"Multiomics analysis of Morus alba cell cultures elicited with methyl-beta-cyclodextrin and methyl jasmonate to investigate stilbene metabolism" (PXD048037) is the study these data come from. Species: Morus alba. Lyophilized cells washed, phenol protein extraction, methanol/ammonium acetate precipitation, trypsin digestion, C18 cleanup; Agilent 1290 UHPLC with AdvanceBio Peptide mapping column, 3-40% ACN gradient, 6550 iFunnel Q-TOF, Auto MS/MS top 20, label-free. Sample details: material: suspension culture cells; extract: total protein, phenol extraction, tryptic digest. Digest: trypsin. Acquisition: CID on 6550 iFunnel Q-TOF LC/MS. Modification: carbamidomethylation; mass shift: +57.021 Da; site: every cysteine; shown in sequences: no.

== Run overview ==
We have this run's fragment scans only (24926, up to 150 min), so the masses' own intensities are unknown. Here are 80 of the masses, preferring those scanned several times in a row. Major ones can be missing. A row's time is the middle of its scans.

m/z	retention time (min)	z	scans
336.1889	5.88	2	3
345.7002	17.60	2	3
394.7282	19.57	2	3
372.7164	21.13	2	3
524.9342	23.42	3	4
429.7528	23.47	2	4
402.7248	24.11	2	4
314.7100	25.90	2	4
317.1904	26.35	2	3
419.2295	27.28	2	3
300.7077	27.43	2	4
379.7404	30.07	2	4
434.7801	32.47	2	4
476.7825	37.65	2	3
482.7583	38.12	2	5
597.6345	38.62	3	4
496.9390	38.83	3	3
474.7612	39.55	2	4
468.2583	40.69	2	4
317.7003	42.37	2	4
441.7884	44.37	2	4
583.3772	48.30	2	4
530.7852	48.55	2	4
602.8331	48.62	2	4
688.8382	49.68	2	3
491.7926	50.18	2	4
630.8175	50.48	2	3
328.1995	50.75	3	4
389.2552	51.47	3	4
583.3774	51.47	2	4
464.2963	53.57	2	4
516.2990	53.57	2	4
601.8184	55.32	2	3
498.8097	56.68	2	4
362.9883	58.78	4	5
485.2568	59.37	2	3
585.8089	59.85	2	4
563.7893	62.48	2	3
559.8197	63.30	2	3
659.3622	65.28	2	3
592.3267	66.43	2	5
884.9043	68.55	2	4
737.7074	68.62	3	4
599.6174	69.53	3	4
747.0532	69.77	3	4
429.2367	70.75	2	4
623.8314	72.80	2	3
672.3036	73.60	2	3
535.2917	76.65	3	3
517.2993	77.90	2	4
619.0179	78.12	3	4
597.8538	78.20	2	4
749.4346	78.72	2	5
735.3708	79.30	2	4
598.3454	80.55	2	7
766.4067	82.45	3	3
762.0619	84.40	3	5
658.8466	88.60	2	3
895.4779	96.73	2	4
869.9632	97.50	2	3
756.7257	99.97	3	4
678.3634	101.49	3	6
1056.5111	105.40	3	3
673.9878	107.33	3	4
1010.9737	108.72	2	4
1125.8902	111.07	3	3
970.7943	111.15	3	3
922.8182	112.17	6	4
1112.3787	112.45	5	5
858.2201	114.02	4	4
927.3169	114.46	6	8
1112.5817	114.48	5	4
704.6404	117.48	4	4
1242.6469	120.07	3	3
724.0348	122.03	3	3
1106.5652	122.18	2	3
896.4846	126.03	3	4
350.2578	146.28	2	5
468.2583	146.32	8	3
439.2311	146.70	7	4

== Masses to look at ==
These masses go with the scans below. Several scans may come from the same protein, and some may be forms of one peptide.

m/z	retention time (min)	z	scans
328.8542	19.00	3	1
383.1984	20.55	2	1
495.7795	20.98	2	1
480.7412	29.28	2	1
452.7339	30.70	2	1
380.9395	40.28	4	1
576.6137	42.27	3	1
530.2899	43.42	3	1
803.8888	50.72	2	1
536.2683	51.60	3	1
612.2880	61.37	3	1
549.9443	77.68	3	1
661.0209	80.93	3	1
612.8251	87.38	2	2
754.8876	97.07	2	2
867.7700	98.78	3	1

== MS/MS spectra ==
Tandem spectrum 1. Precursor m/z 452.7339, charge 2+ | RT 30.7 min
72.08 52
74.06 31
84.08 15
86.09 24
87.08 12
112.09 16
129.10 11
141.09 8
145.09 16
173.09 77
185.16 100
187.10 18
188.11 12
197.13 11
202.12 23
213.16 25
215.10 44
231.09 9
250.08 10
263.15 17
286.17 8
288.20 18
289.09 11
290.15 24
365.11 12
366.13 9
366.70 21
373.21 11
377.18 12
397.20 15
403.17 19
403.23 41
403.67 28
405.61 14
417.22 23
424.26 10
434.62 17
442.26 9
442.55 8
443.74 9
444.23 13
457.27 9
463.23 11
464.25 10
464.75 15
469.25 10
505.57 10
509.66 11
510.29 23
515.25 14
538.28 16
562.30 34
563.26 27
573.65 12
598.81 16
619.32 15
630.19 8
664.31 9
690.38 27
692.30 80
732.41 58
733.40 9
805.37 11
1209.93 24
Peptide: VLECLDR, probability 98%
Protein: E1 ubiquitin-activating enzyme (L484_011695, W9QQR2, Morus notabilis)
Peak identities: 185.16 a2; 692.30 y5; 72.08 V immonium; 403.23 y3; 563.26 y4; 213.16 b2; 290.15 y2; 86.09 L/I immonium; 112.09 R-NH3 immonium; 805.37 y6

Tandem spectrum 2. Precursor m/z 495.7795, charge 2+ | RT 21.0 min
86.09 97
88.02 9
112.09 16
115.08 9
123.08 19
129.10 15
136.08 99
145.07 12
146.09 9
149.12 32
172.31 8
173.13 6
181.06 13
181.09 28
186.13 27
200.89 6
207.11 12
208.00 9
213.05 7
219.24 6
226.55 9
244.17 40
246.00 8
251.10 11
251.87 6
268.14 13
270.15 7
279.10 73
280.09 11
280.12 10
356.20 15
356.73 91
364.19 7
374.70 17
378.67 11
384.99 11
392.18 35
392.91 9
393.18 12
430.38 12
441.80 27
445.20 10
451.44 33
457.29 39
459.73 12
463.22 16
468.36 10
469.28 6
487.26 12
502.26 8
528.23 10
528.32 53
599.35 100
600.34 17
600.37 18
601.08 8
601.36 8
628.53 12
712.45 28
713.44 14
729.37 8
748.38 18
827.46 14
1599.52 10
Peptide: YDIAAGRPK, probability 90%
Protein: glutathione transferase (L484_005714, W9QWL1, Morus notabilis)
Peak identities: 599.35 y6; 136.08 Y immonium; 86.09 L/I immonium; 356.73 y7++; 279.10 b2; 528.32 y5; 244.17 y2; 457.29 y4; 392.18 b3; 712.45 y7; 112.09 R-NH3 immonium; 463.22 b4; 356.20 int AAGR; 827.46 y8; 487.26 parent-NH3++; 445.20 b4-H2O; 729.37 b7-H2O; 364.19 a3

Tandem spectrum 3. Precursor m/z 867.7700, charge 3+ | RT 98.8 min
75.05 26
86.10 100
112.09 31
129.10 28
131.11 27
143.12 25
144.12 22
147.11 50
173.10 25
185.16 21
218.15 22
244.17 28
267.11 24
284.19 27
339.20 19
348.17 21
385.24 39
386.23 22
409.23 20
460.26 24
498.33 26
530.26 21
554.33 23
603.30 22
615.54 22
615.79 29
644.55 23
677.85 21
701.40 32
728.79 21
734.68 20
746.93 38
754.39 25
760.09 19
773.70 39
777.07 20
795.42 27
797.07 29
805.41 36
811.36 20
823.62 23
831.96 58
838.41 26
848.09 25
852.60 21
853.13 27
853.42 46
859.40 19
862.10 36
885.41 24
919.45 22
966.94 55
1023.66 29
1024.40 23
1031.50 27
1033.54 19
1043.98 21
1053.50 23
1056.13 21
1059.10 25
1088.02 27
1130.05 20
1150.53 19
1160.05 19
Peptide: GILTLK(+43.01)YPIEHGIVSNWDDMEK, probability 40%
Protein: Actin 1 (ACT1, E7D7Z5, Morus alba), if the peptide is right
Peak identities: 86.10 L/I immonium; 966.94 y16++; 147.11 y1; 385.24 b4; 862.10 parent-NH3+++; 129.10 y1-H2O; 284.19 b3; 498.33 b5; 143.12 a2; 885.41 y15++; 1024.40 y8; 1043.98 y17-NH3++; 1150.53 y19-H2O++

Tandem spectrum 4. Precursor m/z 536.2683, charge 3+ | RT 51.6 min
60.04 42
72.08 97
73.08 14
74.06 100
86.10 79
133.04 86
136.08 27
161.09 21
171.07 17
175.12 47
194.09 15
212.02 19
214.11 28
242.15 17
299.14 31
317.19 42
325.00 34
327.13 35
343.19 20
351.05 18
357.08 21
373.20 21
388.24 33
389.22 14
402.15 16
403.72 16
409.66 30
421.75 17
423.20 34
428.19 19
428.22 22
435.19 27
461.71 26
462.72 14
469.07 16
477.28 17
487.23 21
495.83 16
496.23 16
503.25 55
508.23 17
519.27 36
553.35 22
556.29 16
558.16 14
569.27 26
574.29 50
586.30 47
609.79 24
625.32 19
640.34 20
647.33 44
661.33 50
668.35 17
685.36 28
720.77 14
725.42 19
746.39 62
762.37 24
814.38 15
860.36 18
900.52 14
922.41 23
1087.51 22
Peptide: IGAMNVVCTSADAAAR, probability 90%
Protein: Aspartate aminotransferase (L484_014455, W9QJN2, Morus notabilis)
Peak identities: 74.06 T immonium; 72.08 V immonium; 133.04 C(cam) immonium; 86.10 L/I immonium; 503.25 y5; 574.29 y6; 661.33 y7; 586.30 b6; 175.12 y1; 60.04 S immonium; 317.19 y3; 685.36 b7; 461.71 y9++; 569.27 b6-NH3; 762.37 y8; 922.41 y9; 1087.51 b11-NH3; 373.20 b4; 487.23 b5; 668.35 b7-NH3; 242.15 b3; 556.29 y6-H2O; 73.08 V immonium 13C

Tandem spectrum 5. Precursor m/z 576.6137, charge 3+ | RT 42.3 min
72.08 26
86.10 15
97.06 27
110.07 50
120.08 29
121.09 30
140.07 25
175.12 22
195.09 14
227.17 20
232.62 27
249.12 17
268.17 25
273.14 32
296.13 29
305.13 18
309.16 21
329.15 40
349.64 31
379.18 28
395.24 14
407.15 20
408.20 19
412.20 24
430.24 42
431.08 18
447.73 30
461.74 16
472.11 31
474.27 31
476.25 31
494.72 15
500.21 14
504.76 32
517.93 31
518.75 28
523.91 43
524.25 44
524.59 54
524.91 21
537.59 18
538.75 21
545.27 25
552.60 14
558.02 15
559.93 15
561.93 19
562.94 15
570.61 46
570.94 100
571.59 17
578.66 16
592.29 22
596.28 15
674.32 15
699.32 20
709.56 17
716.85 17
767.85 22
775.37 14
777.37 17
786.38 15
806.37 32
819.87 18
Peptide: TGHQLHTFNFDSPAR, probability 99%
Protein: Eukaryotic translation initiation factor 3 subunit I (L484_004610, W9SJS4, Morus notabilis)
Peak identities: 570.94 parent-NH3+++; 110.07 H immonium; 570.61 parent-H2O+++; 430.24 y4; 329.15 b6-NH3++; 806.37 y7; 120.08 F immonium; 296.13 b3; 518.75 b9++; 545.27 y5; 175.12 y1; 592.29 b10++; 716.85 y12++; 777.37 b14++; 461.74 b8++; 674.32 b6; 86.10 L/I immonium; 596.28 y10++; 775.37 b7

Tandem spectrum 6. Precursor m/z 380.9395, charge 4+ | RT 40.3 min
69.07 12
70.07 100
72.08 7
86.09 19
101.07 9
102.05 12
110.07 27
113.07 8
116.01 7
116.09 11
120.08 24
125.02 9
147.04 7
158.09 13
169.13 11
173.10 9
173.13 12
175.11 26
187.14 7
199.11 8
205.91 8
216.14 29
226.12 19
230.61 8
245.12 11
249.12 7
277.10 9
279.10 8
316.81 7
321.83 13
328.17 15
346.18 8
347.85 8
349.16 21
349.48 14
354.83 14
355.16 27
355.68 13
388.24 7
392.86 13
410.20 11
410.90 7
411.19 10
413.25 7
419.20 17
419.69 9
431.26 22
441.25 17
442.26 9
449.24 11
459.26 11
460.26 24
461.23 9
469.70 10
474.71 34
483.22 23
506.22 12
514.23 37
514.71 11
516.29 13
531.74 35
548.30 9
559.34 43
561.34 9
Peptide: FPTIPQECVHHR, probability 99%
Protein: Xyloglucan endotransglucosylase/hydrolase (L484_018309, W9S2U9, Morus notabilis)
Peak identities: 70.07 P immonium; 531.74 y8++; 474.71 y7-NH3++; 110.07 H immonium; 175.11 y1; 120.08 F immonium; 483.22 y7++; 431.26 a4; 86.09 L/I immonium; 419.20 y6++; 441.25 b4-H2O; 328.17 b3-H2O; 354.83 y8+++; 158.09 y1-NH3; 245.12 b2; 449.24 y3; 459.26 b4; 101.07 Q immonium; 548.30 y4; 346.18 b3; 72.08 V immonium

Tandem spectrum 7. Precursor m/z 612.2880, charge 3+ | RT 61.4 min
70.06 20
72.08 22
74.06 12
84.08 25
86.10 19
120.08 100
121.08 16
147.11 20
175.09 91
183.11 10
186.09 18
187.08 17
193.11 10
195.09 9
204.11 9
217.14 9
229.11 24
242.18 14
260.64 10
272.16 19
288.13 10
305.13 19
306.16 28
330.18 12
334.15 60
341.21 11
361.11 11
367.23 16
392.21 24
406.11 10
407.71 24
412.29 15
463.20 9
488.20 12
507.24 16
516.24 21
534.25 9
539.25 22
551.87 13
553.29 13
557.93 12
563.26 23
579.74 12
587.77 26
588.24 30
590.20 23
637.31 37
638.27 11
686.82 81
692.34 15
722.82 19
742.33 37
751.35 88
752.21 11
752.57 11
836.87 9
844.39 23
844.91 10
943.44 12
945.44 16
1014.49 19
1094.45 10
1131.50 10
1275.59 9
Peptide: FWEVVCAEHGIDSTGK, probability 99%
Protein: Tubulin beta chain (L484_023628, W9RGU1, Morus notabilis)
Peak identities: 120.08 F immonium; 751.35 y14++; 686.82 y13++; 334.15 b2; 637.31 y12++; 742.33 y14-H2O++; 306.16 a2; 587.77 y11++; 84.08 K-NH3 immonium; 407.71 y8++; 392.21 y4; 844.39 y15++; 72.08 V immonium; 1014.49 y10; 86.10 L/I immonium; 507.24 y5; 330.18 y7-H2O++; 943.44 y9; 195.09 int HG; 463.20 b3

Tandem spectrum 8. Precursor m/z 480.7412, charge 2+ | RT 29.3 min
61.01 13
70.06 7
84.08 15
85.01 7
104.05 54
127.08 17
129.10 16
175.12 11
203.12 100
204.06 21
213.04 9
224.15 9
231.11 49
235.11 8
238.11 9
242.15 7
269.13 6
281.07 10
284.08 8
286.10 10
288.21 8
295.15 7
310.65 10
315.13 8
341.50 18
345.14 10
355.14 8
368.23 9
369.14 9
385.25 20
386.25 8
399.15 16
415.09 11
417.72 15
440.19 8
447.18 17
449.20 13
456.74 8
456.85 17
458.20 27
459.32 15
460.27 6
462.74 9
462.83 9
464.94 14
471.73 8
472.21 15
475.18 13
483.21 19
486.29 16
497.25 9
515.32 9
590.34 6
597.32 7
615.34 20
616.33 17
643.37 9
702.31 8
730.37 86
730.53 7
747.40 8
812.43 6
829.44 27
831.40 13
Peptide: MVDETPIR, probability 90%
Protein: Xyloglucan endotransglucosylase/hydrolase (L484_018309, W9S2U9, Morus notabilis)
Peak identities: 203.12 a2; 730.37 y6; 104.05 M immonium; 231.11 b2; 829.44 y7; 385.25 y3; 615.34 y5; 475.18 b4; 175.12 y1; 368.23 y3-NH3; 288.21 y2; 70.06 P immonium; 597.32 y5-H2O

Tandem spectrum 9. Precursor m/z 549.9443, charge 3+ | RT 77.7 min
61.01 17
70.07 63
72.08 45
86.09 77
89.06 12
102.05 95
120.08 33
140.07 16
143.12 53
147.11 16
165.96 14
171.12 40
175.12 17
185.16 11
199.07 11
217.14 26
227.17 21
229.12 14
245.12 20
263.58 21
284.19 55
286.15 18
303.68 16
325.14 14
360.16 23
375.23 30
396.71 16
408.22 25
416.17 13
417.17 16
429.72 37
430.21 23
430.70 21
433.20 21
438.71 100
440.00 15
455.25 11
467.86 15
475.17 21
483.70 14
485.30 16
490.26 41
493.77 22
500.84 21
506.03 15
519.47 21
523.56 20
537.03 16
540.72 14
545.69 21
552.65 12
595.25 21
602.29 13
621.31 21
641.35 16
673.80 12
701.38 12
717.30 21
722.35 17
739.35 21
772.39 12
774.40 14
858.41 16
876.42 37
Peptide: AVLMDLEPGTMDSIR, probability 65% or AVLMDLEPGTMDSLR, probability 30%
Protein: Tubulin beta chain (L484_023628, W9RGU1, Morus notabilis)
Peak identities, assuming the first: 438.71 y8++; 102.05 E immonium; 86.09 L/I immonium; 70.07 P immonium; 284.19 b3; 143.12 a2; 72.08 V immonium; 490.26 y4; 171.12 b2; 876.42 y8; 375.23 y3; 360.16 int LMD; 430.21 y8-NH3++; 739.35 y13++; 621.31 y5; 722.35 y6; 175.12 y1; 858.41 y8-H2O; 229.12 int DL; 673.80 y12-H2O++; 772.39 b7

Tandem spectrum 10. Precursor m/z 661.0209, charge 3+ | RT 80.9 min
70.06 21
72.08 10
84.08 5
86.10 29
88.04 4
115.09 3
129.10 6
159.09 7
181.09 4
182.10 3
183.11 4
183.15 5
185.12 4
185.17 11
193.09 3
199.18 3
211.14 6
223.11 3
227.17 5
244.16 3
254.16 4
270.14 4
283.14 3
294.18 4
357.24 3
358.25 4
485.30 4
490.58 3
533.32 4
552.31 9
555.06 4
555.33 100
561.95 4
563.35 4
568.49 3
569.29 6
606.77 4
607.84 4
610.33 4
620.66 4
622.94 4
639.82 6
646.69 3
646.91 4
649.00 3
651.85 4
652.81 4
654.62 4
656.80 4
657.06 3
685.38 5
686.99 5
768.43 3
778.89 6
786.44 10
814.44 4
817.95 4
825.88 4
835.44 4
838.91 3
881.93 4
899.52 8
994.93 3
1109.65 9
Peptide: no peptide assigned

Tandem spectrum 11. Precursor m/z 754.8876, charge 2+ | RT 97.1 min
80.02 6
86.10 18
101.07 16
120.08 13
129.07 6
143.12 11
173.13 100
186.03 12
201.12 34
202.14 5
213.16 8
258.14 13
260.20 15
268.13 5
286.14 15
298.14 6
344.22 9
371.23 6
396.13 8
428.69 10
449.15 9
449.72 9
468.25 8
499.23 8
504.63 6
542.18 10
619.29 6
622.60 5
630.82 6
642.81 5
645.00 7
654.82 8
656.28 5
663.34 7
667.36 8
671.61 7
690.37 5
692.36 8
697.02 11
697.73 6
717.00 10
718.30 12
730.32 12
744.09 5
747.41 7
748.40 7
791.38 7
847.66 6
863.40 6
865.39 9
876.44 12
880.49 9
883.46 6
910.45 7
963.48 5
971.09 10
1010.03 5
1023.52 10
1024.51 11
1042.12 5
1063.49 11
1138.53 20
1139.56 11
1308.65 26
Peptide: TVGLDFEGMIADIK, probability 99%
Protein: Aspartate aminotransferase (L484_014455, W9QJN2, Morus notabilis)
Peak identities: 173.13 a2; 201.12 b2; 1308.65 y12; 1138.53 y10; 86.10 L/I immonium; 260.20 y2; 286.14 int GLD; 258.14 b3; 876.44 y8; 1024.51 y9 13C; 1023.52 y9; 654.82 y12++; 468.25 b5-H2O; 747.41 y7; 371.23 b4; 690.37 y6

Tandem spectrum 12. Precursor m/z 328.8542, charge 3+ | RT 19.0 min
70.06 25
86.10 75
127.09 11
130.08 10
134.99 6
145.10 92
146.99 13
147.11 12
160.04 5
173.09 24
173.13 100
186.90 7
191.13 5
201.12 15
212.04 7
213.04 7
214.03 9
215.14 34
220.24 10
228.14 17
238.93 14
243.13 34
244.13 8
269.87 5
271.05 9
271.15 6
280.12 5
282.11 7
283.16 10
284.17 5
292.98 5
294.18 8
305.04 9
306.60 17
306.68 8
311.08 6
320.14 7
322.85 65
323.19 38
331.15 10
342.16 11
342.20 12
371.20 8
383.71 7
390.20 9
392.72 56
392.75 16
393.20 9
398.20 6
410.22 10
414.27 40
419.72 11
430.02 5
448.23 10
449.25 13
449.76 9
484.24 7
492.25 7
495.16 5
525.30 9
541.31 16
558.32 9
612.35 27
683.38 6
Peptide: SLTAAGISHK, probability 99%
Protein: glycine--tRNA ligase (L484_013137, W9RM55, Morus notabilis)
Peak identities: 173.13 a2; 86.10 L/I immonium; 322.85 parent-H2O+++; 392.72 y8++; 612.35 y6; 541.31 y5; 201.12 b2; 147.11 y1; 342.20 y7++; 419.72 b9++; 306.68 y6++; 244.13 int TAA; 371.20 y3; 383.71 y8-H2O++; 683.38 y7; 284.17 y2

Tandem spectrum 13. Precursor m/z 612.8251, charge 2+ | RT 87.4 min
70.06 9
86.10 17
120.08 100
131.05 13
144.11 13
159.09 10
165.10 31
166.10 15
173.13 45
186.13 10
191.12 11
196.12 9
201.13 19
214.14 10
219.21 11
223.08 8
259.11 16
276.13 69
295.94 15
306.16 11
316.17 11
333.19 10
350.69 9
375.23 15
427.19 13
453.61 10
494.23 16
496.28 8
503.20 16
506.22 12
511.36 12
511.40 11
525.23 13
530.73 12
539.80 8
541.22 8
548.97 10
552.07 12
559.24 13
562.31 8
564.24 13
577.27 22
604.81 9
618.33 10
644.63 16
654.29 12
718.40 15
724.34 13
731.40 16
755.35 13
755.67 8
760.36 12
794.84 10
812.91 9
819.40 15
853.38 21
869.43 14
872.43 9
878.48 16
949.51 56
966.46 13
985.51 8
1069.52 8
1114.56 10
Peptide: FQAFLADVWK, probability 99%
Protein: glutathione transferase (L484_005714, W9QWL1, Morus notabilis)
Peak identities: 120.08 F immonium; 276.13 b2; 949.51 y8; 86.10 L/I immonium; 731.40 y6; 494.23 b4; 259.11 b2-NH3; 878.48 y7; 316.17 y2-NH3; 159.09 W immonium; 618.33 y5; 333.19 y2

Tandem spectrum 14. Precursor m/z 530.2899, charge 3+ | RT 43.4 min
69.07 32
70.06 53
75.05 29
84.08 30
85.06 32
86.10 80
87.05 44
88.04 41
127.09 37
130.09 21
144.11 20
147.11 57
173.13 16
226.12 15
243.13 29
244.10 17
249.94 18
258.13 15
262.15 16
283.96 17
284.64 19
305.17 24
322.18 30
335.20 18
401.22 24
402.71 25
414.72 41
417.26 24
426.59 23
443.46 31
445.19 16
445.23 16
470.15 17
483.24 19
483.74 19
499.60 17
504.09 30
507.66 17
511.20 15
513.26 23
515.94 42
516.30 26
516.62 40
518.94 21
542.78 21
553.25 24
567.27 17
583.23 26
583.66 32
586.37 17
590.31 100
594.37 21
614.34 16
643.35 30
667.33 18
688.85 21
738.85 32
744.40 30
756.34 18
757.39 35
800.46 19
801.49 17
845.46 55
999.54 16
Peptide: FRLPENAK(+43.01)TDQVK, probability 85%
Protein: Uncharacterized protein (L484_000338, W9T1P1, Morus notabilis)
Peak identities: 590.31 y5; 86.10 L/I immonium; 147.11 y1; 70.06 P immonium; 87.05 N immonium; 88.04 D immonium; 414.72 b7++; 757.39 b6; 84.08 K-NH3 immonium; 744.40 y6-NH3; 322.18 b5++; 643.35 b5; 417.26 b3; 999.54 b8

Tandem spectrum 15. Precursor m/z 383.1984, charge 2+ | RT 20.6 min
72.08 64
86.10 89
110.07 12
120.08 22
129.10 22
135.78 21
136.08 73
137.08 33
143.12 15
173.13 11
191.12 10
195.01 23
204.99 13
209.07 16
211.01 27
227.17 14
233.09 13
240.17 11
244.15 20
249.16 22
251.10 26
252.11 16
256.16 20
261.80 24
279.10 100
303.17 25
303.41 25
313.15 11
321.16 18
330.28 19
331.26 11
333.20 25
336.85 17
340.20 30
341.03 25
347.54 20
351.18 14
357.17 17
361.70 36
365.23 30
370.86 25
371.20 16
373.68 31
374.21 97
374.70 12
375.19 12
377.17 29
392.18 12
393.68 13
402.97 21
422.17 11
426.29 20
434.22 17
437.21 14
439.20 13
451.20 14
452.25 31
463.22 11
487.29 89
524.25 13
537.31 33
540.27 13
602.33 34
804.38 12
Compared with scan 2, the neutral mass is about 225.16 Da lighter. Recurring here: that scan's b2, b3 and b4. Moved by the same mass, divided by the ion's charge: scan 2's y7 to 487.29 (y5 here), y7++ to 244.15 (y5++ here).
Peptide: YDIAAGR, probability 80%
Protein: glutathione transferase (L484_005714, W9QWL1, Morus notabilis), if the peptide is right
Peak identities: 279.10 b2; 374.21 y4; 86.10 L/I immonium; 487.29 y5; 136.08 Y immonium; 602.33 y6; 251.10 a2; 303.17 y3; 244.15 y5++; 256.16 int IAA; 392.18 b3; 463.22 b4

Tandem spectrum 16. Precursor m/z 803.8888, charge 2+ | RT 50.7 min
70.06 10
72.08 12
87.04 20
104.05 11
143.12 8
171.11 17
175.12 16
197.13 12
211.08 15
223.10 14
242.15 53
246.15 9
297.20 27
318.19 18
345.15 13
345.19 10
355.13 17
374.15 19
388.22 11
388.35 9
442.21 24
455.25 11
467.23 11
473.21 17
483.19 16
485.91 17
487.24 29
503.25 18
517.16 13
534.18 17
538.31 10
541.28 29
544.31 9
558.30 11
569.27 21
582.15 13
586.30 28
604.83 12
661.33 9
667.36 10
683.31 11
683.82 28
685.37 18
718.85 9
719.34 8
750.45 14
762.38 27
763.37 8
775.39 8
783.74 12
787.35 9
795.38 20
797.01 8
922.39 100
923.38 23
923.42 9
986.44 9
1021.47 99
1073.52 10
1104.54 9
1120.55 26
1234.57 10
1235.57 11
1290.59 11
The same neutral mass as scan 4, at another charge. The peaks in common include scan 4's b5, b6, b7, y1, y5, y7, y8 and y9.
Peptide: IGAMNVVCTSADAAAR, probability 99%
Protein: Aspartate aminotransferase (L484_014455, W9QJN2, Morus notabilis)
Peak identities: 922.39 y9; 1021.47 y10; 242.15 b3; 487.24 b5; 586.30 b6; 762.38 y8; 1120.55 y11; 569.27 b6-NH3; 795.38 parent-NH3++; 374.15 int GAMN; 503.25 y5; 685.37 b7; 171.11 b2; 175.12 y1; 72.08 V immonium; 1290.59 b13; 1235.57 y12 13C; 104.05 M immonium; 388.22 y4; 683.31 y13++; 667.36 b7-H2O; 1234.57 y12; 661.33 y7; 143.12 a2

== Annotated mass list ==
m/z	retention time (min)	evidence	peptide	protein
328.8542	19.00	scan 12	SLTAAGISHK	glycine--tRNA ligase (W9RM55)
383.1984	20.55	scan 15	YDIAAGR (uncertain)	glutathione transferase (W9QWL1), if the peptide is right
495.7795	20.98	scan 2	YDIAAGRPK	glutathione transferase (W9QWL1)
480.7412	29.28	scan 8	MVDETPIR	Xyloglucan endotransglucosylase/hydrolase (W9S2U9)
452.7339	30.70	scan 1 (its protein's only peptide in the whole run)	VLECLDR	E1 ubiquitin-activating enzyme (W9QQR2) (rests on one peptide)
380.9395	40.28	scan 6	FPTIPQECVHHR	Xyloglucan endotransglucosylase/hydrolase (W9S2U9)
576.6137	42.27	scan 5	TGHQLHTFNFDSPAR	Eukaryotic translation initiation factor 3 subunit I (W9SJS4)
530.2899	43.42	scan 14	FRLPENAK(+43.01)TDQVK	Uncharacterized protein (W9T1P1)
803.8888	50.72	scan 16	IGAMNVVCTSADAAAR	Aspartate aminotransferase (W9QJN2)
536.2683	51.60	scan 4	IGAMNVVCTSADAAAR	Aspartate aminotransferase (W9QJN2)
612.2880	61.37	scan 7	FWEVVCAEHGIDSTGK	Tubulin beta chain (W9RGU1)
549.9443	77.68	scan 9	AVLMDLEPGTMDSIR (I or L uncertain)	Tubulin beta chain (W9RGU1)
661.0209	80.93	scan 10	unknown	-
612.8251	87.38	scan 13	FQAFLADVWK	glutathione transferase (W9QWL1)
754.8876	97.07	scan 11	TVGLDFEGMIADIK	Aspartate aminotransferase (W9QJN2)
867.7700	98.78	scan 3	GILTLK(+43.01)YPIEHGIVSNWDDMEK (only a guess)	ACT1, if the peptide is right

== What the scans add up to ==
- Scans 2 and 13: 2 peptides of glutathione transferase (L484_005714, W9QWL1, Morus notabilis). These scans cover residues 195-213 of its 418 residues. Scan 15 may belong here too.
- Scans 4, 11 and 16: 2 peptides of Aspartate aminotransferase (L484_014455, W9QJN2, Morus notabilis). These scans cover residues 234-247 and 336-351 of its 482 residues.
- Scans 6 and 8: 2 peptides of Xyloglucan endotransglucosylase/hydrolase (L484_018309, W9S2U9, Morus notabilis). These scans cover residues 154-161 and 279-290 of its 291 residues.
- Scans 7 and 9: 2 peptides of Tubulin beta chain (L484_023628, W9RGU1, Morus notabilis). These scans cover residues 20-35 and 63-77 of its 447 residues.